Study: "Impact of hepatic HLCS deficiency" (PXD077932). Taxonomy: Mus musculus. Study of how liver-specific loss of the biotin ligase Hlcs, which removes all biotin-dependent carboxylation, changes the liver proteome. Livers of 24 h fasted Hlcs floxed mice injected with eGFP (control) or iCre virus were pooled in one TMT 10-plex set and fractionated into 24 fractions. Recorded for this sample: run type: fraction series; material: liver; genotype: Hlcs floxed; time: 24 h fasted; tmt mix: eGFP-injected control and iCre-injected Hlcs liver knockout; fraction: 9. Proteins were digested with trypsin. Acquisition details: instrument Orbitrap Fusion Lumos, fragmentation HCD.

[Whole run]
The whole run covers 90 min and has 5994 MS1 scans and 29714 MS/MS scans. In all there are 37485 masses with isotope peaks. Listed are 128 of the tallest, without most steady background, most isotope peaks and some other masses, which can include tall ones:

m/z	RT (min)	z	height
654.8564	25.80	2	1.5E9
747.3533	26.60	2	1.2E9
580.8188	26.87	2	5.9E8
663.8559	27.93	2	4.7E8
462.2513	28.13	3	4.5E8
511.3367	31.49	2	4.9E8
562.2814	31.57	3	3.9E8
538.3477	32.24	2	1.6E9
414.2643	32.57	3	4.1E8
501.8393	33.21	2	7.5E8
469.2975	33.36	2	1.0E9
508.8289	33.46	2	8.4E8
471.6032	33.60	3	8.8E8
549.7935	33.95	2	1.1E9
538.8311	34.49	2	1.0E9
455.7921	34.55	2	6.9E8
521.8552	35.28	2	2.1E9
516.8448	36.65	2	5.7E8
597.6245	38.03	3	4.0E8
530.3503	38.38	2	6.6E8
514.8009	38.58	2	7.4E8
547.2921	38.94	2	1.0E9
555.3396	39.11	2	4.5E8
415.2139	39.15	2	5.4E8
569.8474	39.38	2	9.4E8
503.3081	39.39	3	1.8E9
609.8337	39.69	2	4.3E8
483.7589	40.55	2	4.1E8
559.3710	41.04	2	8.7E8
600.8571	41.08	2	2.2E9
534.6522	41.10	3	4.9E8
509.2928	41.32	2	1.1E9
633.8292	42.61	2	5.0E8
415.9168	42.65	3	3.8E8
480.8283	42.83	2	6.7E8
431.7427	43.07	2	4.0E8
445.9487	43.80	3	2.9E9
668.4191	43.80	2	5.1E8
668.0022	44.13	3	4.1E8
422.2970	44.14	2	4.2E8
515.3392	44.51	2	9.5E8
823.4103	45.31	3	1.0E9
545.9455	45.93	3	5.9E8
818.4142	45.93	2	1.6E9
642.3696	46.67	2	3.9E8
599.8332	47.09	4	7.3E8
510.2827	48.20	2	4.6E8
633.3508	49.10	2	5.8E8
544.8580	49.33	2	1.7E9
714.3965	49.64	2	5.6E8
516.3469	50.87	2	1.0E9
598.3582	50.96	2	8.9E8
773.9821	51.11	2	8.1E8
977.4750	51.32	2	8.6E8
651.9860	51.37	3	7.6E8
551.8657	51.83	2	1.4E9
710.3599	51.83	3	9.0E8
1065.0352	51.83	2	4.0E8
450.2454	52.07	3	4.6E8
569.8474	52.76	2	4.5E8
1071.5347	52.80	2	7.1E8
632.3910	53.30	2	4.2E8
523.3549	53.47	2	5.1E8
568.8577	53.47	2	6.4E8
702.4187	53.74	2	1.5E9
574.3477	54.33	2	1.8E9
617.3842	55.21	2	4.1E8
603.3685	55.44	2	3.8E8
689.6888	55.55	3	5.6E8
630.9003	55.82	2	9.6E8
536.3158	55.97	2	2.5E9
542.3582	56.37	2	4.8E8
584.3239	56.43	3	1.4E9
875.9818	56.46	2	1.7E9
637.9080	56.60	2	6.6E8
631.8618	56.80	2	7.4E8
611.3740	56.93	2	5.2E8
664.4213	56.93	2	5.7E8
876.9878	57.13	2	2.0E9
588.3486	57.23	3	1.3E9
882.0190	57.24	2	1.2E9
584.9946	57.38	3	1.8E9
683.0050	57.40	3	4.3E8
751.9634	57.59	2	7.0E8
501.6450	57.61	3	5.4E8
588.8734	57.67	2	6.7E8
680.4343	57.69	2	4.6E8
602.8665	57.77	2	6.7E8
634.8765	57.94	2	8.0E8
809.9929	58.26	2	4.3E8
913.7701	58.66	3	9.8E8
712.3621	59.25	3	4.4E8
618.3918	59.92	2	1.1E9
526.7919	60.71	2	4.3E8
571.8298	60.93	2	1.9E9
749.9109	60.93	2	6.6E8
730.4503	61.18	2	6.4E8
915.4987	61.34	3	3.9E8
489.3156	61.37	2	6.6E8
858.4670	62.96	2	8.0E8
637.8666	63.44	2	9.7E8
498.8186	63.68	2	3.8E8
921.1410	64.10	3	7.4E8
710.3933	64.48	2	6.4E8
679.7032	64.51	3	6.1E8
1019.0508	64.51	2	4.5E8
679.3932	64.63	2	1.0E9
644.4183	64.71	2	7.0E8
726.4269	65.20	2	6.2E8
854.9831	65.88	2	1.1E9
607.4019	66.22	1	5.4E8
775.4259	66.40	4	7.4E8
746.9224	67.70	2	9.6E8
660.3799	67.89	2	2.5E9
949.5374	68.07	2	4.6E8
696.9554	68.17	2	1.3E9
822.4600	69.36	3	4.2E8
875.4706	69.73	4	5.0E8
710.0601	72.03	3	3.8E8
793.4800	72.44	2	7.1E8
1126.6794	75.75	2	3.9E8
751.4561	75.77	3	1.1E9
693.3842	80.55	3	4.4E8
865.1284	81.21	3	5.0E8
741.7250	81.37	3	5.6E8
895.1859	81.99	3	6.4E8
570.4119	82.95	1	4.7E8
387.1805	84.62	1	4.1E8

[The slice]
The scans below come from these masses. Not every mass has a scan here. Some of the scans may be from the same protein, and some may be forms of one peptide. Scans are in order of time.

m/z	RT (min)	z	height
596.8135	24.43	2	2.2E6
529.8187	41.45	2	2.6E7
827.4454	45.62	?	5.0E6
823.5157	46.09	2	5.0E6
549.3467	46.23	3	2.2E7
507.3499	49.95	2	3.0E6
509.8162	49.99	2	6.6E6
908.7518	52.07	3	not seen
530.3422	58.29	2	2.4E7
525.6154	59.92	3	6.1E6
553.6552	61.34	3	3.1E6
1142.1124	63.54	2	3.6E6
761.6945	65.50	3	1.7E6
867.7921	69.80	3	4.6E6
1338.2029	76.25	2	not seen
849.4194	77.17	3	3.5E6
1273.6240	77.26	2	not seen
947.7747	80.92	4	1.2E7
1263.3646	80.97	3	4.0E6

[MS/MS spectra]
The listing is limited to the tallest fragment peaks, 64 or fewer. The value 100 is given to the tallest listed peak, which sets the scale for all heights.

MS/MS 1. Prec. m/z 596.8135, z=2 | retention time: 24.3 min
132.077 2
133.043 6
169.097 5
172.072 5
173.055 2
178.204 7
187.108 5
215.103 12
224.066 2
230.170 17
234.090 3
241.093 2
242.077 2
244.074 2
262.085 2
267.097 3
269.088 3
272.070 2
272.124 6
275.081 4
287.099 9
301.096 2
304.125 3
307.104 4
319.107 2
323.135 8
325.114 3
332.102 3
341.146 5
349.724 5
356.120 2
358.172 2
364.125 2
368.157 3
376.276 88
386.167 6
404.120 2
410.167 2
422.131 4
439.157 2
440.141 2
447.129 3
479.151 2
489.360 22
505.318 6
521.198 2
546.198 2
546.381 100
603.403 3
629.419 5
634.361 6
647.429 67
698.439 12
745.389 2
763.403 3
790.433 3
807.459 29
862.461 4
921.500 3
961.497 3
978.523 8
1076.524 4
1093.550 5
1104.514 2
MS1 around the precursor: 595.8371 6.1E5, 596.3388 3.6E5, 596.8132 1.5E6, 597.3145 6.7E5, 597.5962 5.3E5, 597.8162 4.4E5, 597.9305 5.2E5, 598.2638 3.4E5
Ranked matches:
1) VDGNC(+57.02)TGIK(+229.16): almost certain
Source protein: Alpha-amylase 1 (Amy1, P00687)
Peak annotations: 376.276: y1; 489.360: y2; 546.381: y3; 647.429: y4; 807.459: y5; 921.500: y6; 978.523: y7; 1093.550: y8; 215.103: b2; 272.124: b3; 386.167: b4; 546.198: b5; 629.419: y4-18; 790.433: y5-17; 961.497: y7-17; 1076.524: y8-17; 368.157: b4-18; 187.108: a2; 358.172: a4; 172.072: int(GN); 173.055: int(DG); 234.090: int(C(+57.02)T-28); 244.074: int(C(+57.02)T-18); 262.085: int(C(+57.02)T); 275.081: int(NC(+57.02)); 287.099: int(DGN); 301.096: int(C(+57.02)TG-18); 319.107: int(C(+57.02)TG); 332.102: int(GNC(+57.02)); 447.129: int(DGNC(+57.02)); 133.043: immonium C(cam); 230.170: whole tag

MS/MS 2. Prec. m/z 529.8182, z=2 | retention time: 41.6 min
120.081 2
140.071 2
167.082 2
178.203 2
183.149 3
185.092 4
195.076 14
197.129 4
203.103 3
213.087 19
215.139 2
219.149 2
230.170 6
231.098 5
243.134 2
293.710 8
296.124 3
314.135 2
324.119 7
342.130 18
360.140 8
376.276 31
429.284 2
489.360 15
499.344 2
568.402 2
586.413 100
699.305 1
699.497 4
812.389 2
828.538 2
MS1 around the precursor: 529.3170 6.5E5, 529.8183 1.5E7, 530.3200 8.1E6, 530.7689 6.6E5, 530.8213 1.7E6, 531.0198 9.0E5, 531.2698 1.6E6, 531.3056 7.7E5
Ranked matches:
1) ETEIPLK(+229.16): almost certain
Source protein: Cytochrome P450 3A13 (Cyp3a13, Q64464)
Peak annotations: 376.276: y1; 489.360: y2; 586.413: y3; 699.497: y4; 828.538: y5; 231.098: b2; 360.140: b3; 568.402: y3-18; 213.087: b2-18; 342.130: b3-18; 203.103: a2; 215.139: int(EI-28); 243.134: int(EI); 230.170: whole tag

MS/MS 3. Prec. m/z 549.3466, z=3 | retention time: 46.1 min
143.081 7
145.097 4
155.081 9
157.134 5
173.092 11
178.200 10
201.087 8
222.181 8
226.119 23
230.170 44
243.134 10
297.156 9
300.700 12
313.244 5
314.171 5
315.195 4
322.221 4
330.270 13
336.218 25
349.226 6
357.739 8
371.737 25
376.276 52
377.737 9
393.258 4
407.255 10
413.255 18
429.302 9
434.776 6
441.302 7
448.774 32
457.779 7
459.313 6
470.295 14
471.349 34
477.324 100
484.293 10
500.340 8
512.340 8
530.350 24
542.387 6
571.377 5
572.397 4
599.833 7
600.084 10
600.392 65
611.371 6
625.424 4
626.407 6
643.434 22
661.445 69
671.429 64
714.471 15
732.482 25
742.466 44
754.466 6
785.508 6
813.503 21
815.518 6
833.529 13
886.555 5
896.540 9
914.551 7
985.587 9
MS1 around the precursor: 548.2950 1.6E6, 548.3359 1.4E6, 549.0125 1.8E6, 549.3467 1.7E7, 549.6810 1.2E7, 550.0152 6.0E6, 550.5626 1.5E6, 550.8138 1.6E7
Ranked matches:
1) K(+229.16)LEAAATALATK(+229.16): highly likely
Source protein: Large ribosomal subunit protein uL4 (Rpl4, Q9D8E6)
Peak annotations: 376.276: y1; 477.324: y2; 661.445: y4; 732.482: y5; 833.529: y6; 471.349: b2; 600.392: b3; 300.700: b3^2; 671.429: b4; 336.218: b4^2; 742.466: b5; 371.737: b5^2; 813.503: b6; 407.255: b6^2; 914.551: b7; 457.779: b7^2; 985.587: b8; 459.313: y2-18; 530.350: y3-18; 643.434: y4-18; 322.221: y4-18^2; 714.471: y5-18; 357.739: y5-18^2; 815.518: y6-18; 886.555: y7-18; 896.540: b7-18; 448.774: b7-18^2; 484.293: b8-18^2; 330.270: a1; 572.397: a3; 785.508: a6; 143.081: int(AA); 145.097: int(AT-28); 155.081: int(AT-18); 173.092: int(AT); 201.087: int(EA); 243.134: int(LE); 314.171: int(LEA); 230.170: whole tag

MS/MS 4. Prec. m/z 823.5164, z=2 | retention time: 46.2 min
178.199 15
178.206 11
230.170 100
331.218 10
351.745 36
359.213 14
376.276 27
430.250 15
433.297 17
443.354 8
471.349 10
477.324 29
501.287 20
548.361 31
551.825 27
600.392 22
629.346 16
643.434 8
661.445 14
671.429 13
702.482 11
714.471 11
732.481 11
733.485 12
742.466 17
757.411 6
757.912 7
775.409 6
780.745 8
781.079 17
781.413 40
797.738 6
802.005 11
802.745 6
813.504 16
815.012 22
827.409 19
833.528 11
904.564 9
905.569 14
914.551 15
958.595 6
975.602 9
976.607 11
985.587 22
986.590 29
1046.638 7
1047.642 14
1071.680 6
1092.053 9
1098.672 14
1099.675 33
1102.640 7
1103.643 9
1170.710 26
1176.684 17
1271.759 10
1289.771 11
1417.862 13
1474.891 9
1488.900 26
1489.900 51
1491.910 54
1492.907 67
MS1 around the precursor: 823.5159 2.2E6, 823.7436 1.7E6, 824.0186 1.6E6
The same neutral mass as scan 3, at another charge and at about the same time. Shared peaks include that scan's b6, b7, b8, y1, y2, y4, y5 and y6.
Ranked matches:
1) K(+229.16)LEAAATALATK(+229.16): highly likely
2) (+229.16)-KLEAAATALATK(+229.16): less likely
Source protein: Large ribosomal subunit protein uL4 (Rpl4, Q9D8E6)
Peak annotations (top candidate): 376.276: y1; 477.324: y2; 548.361: y3; 661.445: y4; 732.481: y5; 833.528: y6; 904.564: y7; 975.602: y8; 1046.638: y9; 471.349: b2; 600.392: b3; 671.429: b4; 742.466: b5; 813.504: b6; 914.551: b7; 985.587: b8; 1098.672: b9; 643.434: y4-18; 714.471: y5-18; 443.354: a2; 230.170: whole tag

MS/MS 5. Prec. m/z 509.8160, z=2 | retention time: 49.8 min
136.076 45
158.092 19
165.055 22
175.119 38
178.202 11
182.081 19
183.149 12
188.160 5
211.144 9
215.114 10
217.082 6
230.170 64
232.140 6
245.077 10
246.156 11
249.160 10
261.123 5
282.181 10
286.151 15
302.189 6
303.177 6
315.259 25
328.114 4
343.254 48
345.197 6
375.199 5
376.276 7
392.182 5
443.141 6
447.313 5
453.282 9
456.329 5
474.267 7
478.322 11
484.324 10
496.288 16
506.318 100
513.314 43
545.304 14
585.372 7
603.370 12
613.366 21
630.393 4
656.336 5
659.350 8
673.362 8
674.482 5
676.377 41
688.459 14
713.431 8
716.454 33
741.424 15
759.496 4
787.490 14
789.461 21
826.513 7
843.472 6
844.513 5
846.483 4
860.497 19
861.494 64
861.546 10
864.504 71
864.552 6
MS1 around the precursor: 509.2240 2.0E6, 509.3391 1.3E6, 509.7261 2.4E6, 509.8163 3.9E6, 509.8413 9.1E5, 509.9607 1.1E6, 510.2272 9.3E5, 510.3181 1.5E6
Ranked matches:
1) (+229.16)-LYPIAGR: almost certain
Source protein: Cytochrome P450 3A13 (Cyp3a13, Q64464)
Peak annotations: 175.119: y1; 232.140: y2; 303.177: y3; 513.314: y5; 676.377: y6; 343.254: b1; 506.318: b2; 603.370: b3; 716.454: b4; 787.490: b5; 844.513: b6; 158.092: y1-17; 215.114: y2-17; 286.151: y3-17; 496.288: y5-17; 659.350: y6-17; 315.259: a1; 478.322: a2; 688.459: a4; 759.496: a5; 183.149: int(PI-28); 211.144: int(PI); 261.123: int(YP); 282.181: int(PIA); 136.076: immonium Y; 230.170: whole tag

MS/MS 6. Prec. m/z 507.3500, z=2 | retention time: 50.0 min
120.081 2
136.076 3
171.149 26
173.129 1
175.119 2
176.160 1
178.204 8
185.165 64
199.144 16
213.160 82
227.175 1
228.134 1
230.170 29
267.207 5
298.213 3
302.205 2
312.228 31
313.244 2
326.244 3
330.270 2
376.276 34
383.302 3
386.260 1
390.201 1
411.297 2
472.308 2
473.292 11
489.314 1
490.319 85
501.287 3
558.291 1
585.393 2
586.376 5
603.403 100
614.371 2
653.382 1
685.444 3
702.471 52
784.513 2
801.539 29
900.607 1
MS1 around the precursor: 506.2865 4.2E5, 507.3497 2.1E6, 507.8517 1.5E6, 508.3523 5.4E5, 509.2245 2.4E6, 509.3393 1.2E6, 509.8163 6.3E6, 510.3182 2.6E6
Ranked matches:
1) LVVVLNK(+229.16): almost certain
Source protein: Selenocysteine-specific elongation factor (Eefsec, Q9JHW4)
Peak annotations: 376.276: y1; 490.319: y2; 603.403: y3; 702.471: y4; 801.539: y5; 900.607: y6; 213.160: b2; 312.228: b3; 411.297: b4; 472.308: y2-18; 473.292: y2-17; 585.393: y3-18; 586.376: y3-17; 685.444: y4-17; 784.513: y5-17; 185.165: a2; 383.302: a4; 171.149: int(VV-28); 199.144: int(VV); 228.134: int(LN); 298.213: int(VVV); 230.170: whole tag

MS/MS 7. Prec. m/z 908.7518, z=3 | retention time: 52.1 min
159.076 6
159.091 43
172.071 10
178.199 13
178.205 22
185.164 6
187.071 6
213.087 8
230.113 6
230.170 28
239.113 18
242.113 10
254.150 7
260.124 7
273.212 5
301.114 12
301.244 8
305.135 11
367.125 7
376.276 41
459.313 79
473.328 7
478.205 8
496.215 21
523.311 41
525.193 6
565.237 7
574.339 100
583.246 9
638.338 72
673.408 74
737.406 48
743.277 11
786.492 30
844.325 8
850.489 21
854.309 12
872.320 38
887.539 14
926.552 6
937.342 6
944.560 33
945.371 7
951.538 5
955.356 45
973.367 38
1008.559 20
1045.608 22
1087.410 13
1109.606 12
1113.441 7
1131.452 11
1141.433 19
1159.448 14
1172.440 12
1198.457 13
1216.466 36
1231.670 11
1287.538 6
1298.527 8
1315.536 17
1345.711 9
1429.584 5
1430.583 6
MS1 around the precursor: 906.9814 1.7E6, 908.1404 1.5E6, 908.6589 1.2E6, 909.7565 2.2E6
Ranked matches:
1) HTQESC(+57.02)ETWGVNGETGTLVDM(+15.99)K(+229.16): almost certain
Source protein: T-complex protein 1 subunit gamma (Cct3, P80318)
Peak annotations: 376.276: y1; 523.311: y2; 638.338: y3; 737.406: y4; 850.489: y5; 951.538: y6; 1008.559: y7; 1109.606: y8; 239.113: b2; 496.215: b4; 583.246: b5; 743.277: b6; 872.320: b7; 973.367: b8; 1159.448: b9; 1216.466: b10; 1315.536: b11; 1429.584: b12; 459.313: y2-64; 574.339: y3-64; 673.408: y4-64; 786.492: y5-64; 887.539: y6-64; 944.560: y7-64; 1045.608: y8-64; 1231.670: y10-64; 1345.711: y11-64; 478.205: b4-18; 565.237: b5-18; 854.309: b7-18; 955.356: b8-18; 1141.433: b9-18; 1198.457: b10-18; 844.325: a7; 945.371: a8; 1131.452: a9; 1287.538: a11; 159.076: int(TG); 172.071: int(NG); 187.071: int(GE); 230.113: int(TQ); 242.113: int(TGT-18); 260.124: int(TGT); 301.114: int(NGE); 159.091: immonium W; 230.170: whole tag; 1430.583: b12+i

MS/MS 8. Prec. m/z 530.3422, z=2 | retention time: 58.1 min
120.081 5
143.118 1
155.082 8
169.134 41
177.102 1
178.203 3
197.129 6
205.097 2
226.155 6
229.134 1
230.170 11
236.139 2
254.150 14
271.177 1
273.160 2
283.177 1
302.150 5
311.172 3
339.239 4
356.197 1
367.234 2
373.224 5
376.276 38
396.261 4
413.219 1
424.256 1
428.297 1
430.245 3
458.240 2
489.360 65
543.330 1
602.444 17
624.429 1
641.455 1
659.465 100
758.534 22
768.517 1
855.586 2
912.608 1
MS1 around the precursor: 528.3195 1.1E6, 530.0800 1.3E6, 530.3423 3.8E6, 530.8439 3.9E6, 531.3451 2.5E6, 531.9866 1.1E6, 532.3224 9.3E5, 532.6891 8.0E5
Ranked matches:
1) FGPVGILK(+229.16): almost certain
Source protein: Cytochrome P450 3A13 (Cyp3a13, Q64464)
Peak annotations: 376.276: y1; 489.360: y2; 602.444: y3; 659.465: y4; 758.534: y5; 855.586: y6; 428.297: y6^2; 912.608: y7; 205.097: b2; 302.150: b3; 458.240: b5; 641.455: y4-18; 177.102: a2; 430.245: a5; 155.082: int(GP); 169.134: int(PV-28); 197.129: int(PV); 254.150: int(GPV); 311.172: int(GPVG); 367.234: int(PVGI); 120.081: immonium F; 230.170: whole tag

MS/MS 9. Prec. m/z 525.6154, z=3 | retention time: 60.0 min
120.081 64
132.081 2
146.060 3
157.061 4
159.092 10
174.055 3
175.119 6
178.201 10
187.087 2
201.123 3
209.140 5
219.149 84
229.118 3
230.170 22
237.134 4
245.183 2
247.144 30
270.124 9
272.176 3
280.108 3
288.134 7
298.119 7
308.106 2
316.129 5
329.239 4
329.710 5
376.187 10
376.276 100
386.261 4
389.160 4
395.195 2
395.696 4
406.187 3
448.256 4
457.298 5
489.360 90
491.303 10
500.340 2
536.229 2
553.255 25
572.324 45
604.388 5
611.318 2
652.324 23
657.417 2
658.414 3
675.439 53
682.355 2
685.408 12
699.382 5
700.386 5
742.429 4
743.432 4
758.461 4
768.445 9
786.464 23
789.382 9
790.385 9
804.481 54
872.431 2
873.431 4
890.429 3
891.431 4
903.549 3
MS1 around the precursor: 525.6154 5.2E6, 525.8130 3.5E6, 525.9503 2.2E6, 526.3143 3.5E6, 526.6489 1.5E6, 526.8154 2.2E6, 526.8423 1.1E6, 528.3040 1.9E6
Ranked matches:
1) (+229.16)-VGADLTHVFC(+57.02)AR: almost certain
Source protein: ATP-dependent (S)-NAD(P)H-hydrate dehydratase (Naxd, Q9CZ42)
Peak annotations: 175.119: y1; 406.187: y3; 553.255: y4; 652.324: y5; 789.382: y6; 395.195: y6^2; 890.429: y7; 329.239: b1; 386.261: b2; 457.298: b3; 572.324: b4; 685.408: b5; 389.160: y3-17; 536.229: y4-17; 768.445: b6-18; 657.417: a5; 120.081: immonium F; 230.170: whole tag

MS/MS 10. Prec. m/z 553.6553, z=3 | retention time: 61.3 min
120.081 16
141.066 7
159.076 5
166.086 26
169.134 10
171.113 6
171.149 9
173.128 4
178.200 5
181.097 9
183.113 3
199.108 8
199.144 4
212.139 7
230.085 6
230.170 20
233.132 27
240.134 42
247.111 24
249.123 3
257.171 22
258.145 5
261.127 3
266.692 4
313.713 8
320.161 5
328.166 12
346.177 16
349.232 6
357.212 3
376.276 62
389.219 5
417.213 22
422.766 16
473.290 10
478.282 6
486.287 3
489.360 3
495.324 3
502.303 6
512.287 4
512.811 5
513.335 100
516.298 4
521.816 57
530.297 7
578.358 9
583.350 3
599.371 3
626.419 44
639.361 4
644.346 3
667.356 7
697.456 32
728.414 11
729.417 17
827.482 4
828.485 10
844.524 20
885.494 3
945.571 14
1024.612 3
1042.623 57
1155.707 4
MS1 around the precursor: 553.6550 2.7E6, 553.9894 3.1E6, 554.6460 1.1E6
Ranked matches:
1) GTVVM(+15.99)IPTFALHK(+229.16): almost certain
Source protein: Cytochrome P450 3A13 (Cyp3a13, Q64464)
Peak annotations: 376.276: y1; 513.335: y2; 257.171: y2^2; 626.419: y3; 313.713: y3^2; 697.456: y4; 349.232: y4^2; 844.524: y5; 422.766: y5^2; 945.571: y6; 473.290: y6^2; 1042.623: y7; 521.816: y7^2; 1155.707: y8; 578.358: y8^2; 159.076: b2; 258.145: b3; 357.212: b4; 495.324: y2-18; 1024.612: y7-18; 512.811: y7-18^2; 141.066: b2-18; 240.134: b3-18; 171.113: int(PT-28); 171.149: int(VV-28); 181.097: int(PT-18); 199.108: int(PT); 199.144: int(VV); 233.132: int(M(+15.99)I-28); 247.111: int(VM(+15.99)); 249.123: int(TF); 261.127: int(M(+15.99)I); 320.161: int(TFA); 346.177: int(VVM(+15.99)); 417.213: int(PTFA); 530.297: int(PTFAL); 667.356: int(PTFALH); 120.081: immonium F; 230.170: whole tag

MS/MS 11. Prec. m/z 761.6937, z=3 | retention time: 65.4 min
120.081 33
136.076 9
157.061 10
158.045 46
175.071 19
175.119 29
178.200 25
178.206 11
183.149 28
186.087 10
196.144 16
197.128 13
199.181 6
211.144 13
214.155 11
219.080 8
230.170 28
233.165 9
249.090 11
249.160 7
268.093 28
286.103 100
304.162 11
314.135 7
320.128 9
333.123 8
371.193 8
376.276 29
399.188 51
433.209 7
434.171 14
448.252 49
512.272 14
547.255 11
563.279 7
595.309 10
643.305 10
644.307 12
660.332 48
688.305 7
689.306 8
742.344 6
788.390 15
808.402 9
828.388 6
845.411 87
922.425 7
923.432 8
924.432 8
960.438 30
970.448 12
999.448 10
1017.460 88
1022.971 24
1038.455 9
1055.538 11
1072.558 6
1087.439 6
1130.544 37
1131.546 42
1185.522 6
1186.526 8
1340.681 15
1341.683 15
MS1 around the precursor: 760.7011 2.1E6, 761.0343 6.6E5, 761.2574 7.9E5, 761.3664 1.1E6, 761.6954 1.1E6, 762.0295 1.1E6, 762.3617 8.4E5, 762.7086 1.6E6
Ranked matches: unassigned

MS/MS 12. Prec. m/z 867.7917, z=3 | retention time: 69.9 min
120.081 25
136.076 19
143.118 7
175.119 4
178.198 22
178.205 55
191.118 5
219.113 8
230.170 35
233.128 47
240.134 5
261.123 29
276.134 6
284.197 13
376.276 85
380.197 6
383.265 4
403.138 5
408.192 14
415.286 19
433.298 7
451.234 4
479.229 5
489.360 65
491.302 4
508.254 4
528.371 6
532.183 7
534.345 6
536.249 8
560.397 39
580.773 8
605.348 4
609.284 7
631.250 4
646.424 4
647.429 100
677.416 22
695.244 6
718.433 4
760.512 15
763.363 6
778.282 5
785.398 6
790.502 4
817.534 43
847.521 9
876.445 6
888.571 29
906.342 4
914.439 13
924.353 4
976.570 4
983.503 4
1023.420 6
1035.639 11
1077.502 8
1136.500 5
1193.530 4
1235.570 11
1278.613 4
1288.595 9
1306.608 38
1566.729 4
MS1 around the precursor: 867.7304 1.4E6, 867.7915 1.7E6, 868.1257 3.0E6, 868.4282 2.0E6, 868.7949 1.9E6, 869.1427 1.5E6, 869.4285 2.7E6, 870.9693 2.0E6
Ranked matches:
1) IGIVGGC(+57.02)QEYTGAPYFAGISALK(+229.16): almost certain
Source protein: ATP-dependent (S)-NAD(P)H-hydrate dehydratase (Naxd, Q9CZ42)
Peak annotations: 376.276: y1; 489.360: y2; 560.397: y3; 647.429: y4; 760.512: y5; 817.534: y6; 888.571: y7; 1035.639: y8; 284.197: b3; 383.265: b4; 785.398: b8; 914.439: b9; 1077.502: b10; 1235.570: b12; 1306.608: b13; 1566.729: b15; 1288.595: b13-18; 143.118: a2; 1278.613: a13; 191.118: int(FA-28); 219.113: int(FA); 233.128: int(PY-28); 261.123: int(PY); 276.134: int(FAG); 403.138: int(GGC(+57.02)Q); 408.192: int(PYF); 479.229: int(APYF); 536.249: int(PYFAG); 120.081: immonium F; 136.076: immonium Y; 230.170: whole tag

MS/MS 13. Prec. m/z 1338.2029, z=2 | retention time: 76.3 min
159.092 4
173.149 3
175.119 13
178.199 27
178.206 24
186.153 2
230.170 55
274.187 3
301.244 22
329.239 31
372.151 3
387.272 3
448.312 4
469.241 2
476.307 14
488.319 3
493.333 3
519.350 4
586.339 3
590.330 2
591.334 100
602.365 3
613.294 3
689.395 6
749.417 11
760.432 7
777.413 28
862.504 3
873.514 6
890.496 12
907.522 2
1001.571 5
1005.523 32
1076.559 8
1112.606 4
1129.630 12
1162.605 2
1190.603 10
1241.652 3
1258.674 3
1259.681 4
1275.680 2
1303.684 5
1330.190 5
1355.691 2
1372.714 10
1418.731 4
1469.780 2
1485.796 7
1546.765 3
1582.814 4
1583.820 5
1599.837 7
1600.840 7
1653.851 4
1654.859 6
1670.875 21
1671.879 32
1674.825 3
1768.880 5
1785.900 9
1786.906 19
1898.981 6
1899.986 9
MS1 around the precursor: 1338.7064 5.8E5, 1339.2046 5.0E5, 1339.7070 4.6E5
Ranked matches:
1) (+229.16)-VFDWIDANLNEQQIASNTLVR: almost certain
Source protein: Eukaryotic translation initiation factor 4 gamma 1 (Eif4g1, Q6NZJ6)
Peak annotations: 175.119: y1; 274.187: y2; 387.272: y3; 488.319: y4; 602.365: y5; 689.395: y6; 760.432: y7; 873.514: y8; 1001.571: y9; 1129.630: y10; 1258.674: y11; 1372.714: y12; 1485.796: y13; 1599.837: y14; 1670.875: y15; 1785.900: y16; 1898.981: y17; 329.239: b1; 476.307: b2; 591.334: b3; 777.413: b4; 890.496: b5; 1005.523: b6; 1076.559: b7; 1190.603: b8; 1303.684: b9; 1546.765: b11; 1674.825: b12; 1112.606: y10-17; 1241.652: y11-17; 1355.691: y12-17; 1582.814: y14-17; 1653.851: y15-17; 1768.880: y16-17; 301.244: a1; 448.312: a2; 749.417: a4; 862.504: a5; 1162.605: a8; 372.151: int(NEQ); 159.092: immonium W; 230.170: whole tag; 1583.820: y14-17+i; 1600.840: y14+i; 1654.859: y15-17+i; 1671.879: y15+i; 1899.986: y17+i

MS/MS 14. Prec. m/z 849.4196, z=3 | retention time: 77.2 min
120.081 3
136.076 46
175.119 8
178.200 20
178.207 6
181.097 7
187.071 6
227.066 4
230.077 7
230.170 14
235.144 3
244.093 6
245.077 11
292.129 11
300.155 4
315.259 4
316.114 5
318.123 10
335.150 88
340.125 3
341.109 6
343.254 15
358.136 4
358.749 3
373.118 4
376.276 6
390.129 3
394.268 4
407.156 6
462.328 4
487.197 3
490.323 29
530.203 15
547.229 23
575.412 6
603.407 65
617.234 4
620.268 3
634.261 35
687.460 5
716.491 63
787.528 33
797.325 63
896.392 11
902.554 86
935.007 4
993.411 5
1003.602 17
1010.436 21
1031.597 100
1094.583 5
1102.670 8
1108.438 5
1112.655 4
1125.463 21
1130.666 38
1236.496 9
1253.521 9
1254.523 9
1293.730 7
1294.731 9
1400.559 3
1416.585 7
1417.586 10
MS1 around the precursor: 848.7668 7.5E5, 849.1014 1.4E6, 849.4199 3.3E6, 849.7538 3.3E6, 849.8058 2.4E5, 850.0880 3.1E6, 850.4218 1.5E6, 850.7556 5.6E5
Ranked matches:
1) (+229.16)-LFLLADEVYQDNVYSPDC(+57.02)R: almost certain
Source protein: Alanine aminotransferase 2 (Gpt2, Q8BGT5)
Peak annotations: 175.119: y1; 335.150: y2; 547.229: y4; 634.261: y5; 797.325: y6; 896.392: y7; 1010.436: y8; 1125.463: y9; 1253.521: y10; 1416.585: y11; 343.254: b1; 490.323: b2; 603.407: b3; 716.491: b4; 787.528: b5; 902.554: b6; 1031.597: b7; 1130.666: b8; 1293.730: b9; 318.123: y2-17; 530.203: y4-17; 617.234: y5-17; 993.411: y8-17; 1108.438: y9-17; 1236.496: y10-17; 1112.655: b8-18; 315.259: a1; 462.328: a2; 575.412: a3; 1003.602: a7; 1102.670: a8; 187.071: int(AD); 227.066: int(DE-18); 230.077: int(DN); 244.093: int(QD); 245.077: int(DE); 292.129: int(YQ); 300.155: int(LAD); 316.114: int(ADE); 358.136: int(QDN); 373.118: int(PDC(+57.02)); 407.156: int(YQD); 120.081: immonium F; 136.076: immonium Y; 230.170: whole tag; 1254.523: y10+i; 1294.731: b9+i; 1417.586: y11+i

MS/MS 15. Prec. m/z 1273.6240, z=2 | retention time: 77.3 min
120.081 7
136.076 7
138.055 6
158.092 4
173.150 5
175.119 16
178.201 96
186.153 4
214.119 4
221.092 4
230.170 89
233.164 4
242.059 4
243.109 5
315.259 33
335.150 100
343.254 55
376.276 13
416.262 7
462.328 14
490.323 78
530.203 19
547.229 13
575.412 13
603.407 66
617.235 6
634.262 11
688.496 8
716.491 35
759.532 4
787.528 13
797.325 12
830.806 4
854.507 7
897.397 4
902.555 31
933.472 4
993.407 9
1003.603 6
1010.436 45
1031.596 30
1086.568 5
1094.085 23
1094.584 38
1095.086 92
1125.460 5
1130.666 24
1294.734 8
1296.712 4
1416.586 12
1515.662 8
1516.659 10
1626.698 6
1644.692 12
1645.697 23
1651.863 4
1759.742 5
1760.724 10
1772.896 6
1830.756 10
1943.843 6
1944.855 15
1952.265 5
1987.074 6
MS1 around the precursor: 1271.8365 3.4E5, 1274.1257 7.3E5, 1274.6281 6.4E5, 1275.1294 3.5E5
The same neutral mass as scan 14, at another charge and at about the same time. The peaks in common include scan 14's y1, y2, y4, y5, y6, y8, y9 and y11.
Ranked matches:
1) (+229.16)-LFLLADEVYQDNVYSPDC(+57.02)R: almost certain
Source protein: Alanine aminotransferase 2 (Gpt2, Q8BGT5)
Peak annotations: 175.119: y1; 335.150: y2; 547.229: y4; 634.262: y5; 797.325: y6; 1010.436: y8; 1125.460: y9; 1416.586: y11; 1515.662: y12; 1644.692: y13; 1830.756: y15; 1943.843: y16; 343.254: b1; 490.323: b2; 603.407: b3; 716.491: b4; 787.528: b5; 902.555: b6; 1031.596: b7; 1130.666: b8; 158.092: y1-17; 530.203: y4-17; 617.235: y5-17; 993.407: y8-17; 1626.698: y13-18; 315.259: a1; 462.328: a2; 575.412: a3; 688.496: a4; 759.532: a5; 1003.603: a7; 214.119: int(NV); 120.081: immonium F; 136.076: immonium Y; 230.170: whole tag; 1516.659: y12+i; 1645.697: y13+i

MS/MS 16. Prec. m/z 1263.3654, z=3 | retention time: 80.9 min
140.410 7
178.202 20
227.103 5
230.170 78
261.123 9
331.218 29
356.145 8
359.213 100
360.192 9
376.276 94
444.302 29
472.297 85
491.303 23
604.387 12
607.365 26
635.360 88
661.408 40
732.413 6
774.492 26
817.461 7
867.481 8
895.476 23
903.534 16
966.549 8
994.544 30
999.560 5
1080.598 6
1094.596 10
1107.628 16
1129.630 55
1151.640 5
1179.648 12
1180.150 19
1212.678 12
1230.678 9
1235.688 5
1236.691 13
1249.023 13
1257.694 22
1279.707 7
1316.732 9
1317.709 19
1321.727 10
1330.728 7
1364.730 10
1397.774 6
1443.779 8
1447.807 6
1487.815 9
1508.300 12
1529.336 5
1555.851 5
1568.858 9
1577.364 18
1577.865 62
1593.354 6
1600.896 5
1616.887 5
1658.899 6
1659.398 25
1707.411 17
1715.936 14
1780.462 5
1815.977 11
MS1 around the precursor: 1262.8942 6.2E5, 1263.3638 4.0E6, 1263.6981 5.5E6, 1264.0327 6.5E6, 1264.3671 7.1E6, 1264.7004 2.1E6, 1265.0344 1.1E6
Ranked matches:
1) (+229.16)-EIYPYVIQELRPTLNELGISTPEELGLDK(+229.16): almost certain
Source protein: Cytochrome c oxidase subunit 5A, mitochondrial (Cox5a, P12787)
Peak annotations: 376.276: y1; 491.303: y2; 604.387: y3; 661.408: y4; 774.492: y5; 903.534: y6; 1129.630: y8; 1230.678: y9; 1317.709: y10; 1487.815: y12; 1600.896: y13; 1212.678: y20^2; 1397.774: y23^2; 1577.364: y26^2; 1658.899: y27^2; 359.213: b1; 472.297: b2; 635.360: b3; 732.413: b4; 895.476: b5; 994.544: b6; 1107.628: b7; 1235.688: b8; 1364.730: b9; 817.461: b11^2; 1094.596: b16^2; 1179.648: b18^2; 1279.707: b20^2; 1568.858: y26-17^2; 1616.887: b11-17; 1321.727: b21-17^2; 331.218: a1; 444.302: a2; 607.365: a3; 867.481: a5; 966.549: a6; 1257.694: precursor-17^3; 227.103: int(PE); 261.123: int(YP); 356.145: int(PEE); 360.192: int(PYV); 230.170: whole tag; 1180.150: b18^2+i; 1577.865: y26^2+i

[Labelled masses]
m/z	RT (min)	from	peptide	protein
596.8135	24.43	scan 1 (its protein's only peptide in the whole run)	VDGNC(+57.02)TGIK(+229.16)	Amy1 (rests on one peptide)
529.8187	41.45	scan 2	ETEIPLK(+229.16)	Cyp3a13
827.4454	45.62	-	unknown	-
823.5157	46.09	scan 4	K(+229.16)LEAAATALATK(+229.16) (site uncertain)	Rpl4
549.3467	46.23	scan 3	K(+229.16)LEAAATALATK(+229.16)	Rpl4
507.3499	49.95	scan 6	LVVVLNK(+229.16)	Eefsec
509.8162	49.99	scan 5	(+229.16)-LYPIAGR	Cyp3a13
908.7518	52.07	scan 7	HTQESC(+57.02)ETWGVNGETGTLVDM(+15.99)K(+229.16)	Cct3
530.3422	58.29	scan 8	FGPVGILK(+229.16)	Cyp3a13
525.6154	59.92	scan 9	(+229.16)-VGADLTHVFC(+57.02)AR	Naxd
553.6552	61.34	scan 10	GTVVM(+15.99)IPTFALHK(+229.16)	Cyp3a13
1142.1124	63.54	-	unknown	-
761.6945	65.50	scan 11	unknown	-
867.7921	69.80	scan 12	IGIVGGC(+57.02)QEYTGAPYFAGISALK(+229.16)	Naxd
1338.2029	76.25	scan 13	(+229.16)-VFDWIDANLNEQQIASNTLVR	Eif4g1
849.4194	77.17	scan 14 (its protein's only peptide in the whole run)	(+229.16)-LFLLADEVYQDNVYSPDC(+57.02)R	Gpt2 (rests on one peptide)
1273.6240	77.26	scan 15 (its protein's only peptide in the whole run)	(+229.16)-LFLLADEVYQDNVYSPDC(+57.02)R	Gpt2 (rests on one peptide)
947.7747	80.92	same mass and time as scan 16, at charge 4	(+229.16)-EIYPYVIQELRPTLNELGISTPEELGLDK(+229.16)	Cox5a
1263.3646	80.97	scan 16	(+229.16)-EIYPYVIQELRPTLNELGISTPEELGLDK(+229.16)	Cox5a

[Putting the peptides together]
- Scans 2, 5, 8 and 10: 4 peptides of Cytochrome P450 3A13 (Cyp3a13, Q64464). These scans cover residues 108-115, 366-372, 391-403 and 470-476 of its 503 residues.
- Scans 9 and 12: 2 peptides of ATP-dependent (S)-NAD(P)H-hydrate dehydratase (Naxd, Q9CZ42). These scans cover residues 72-106 of its 343 residues.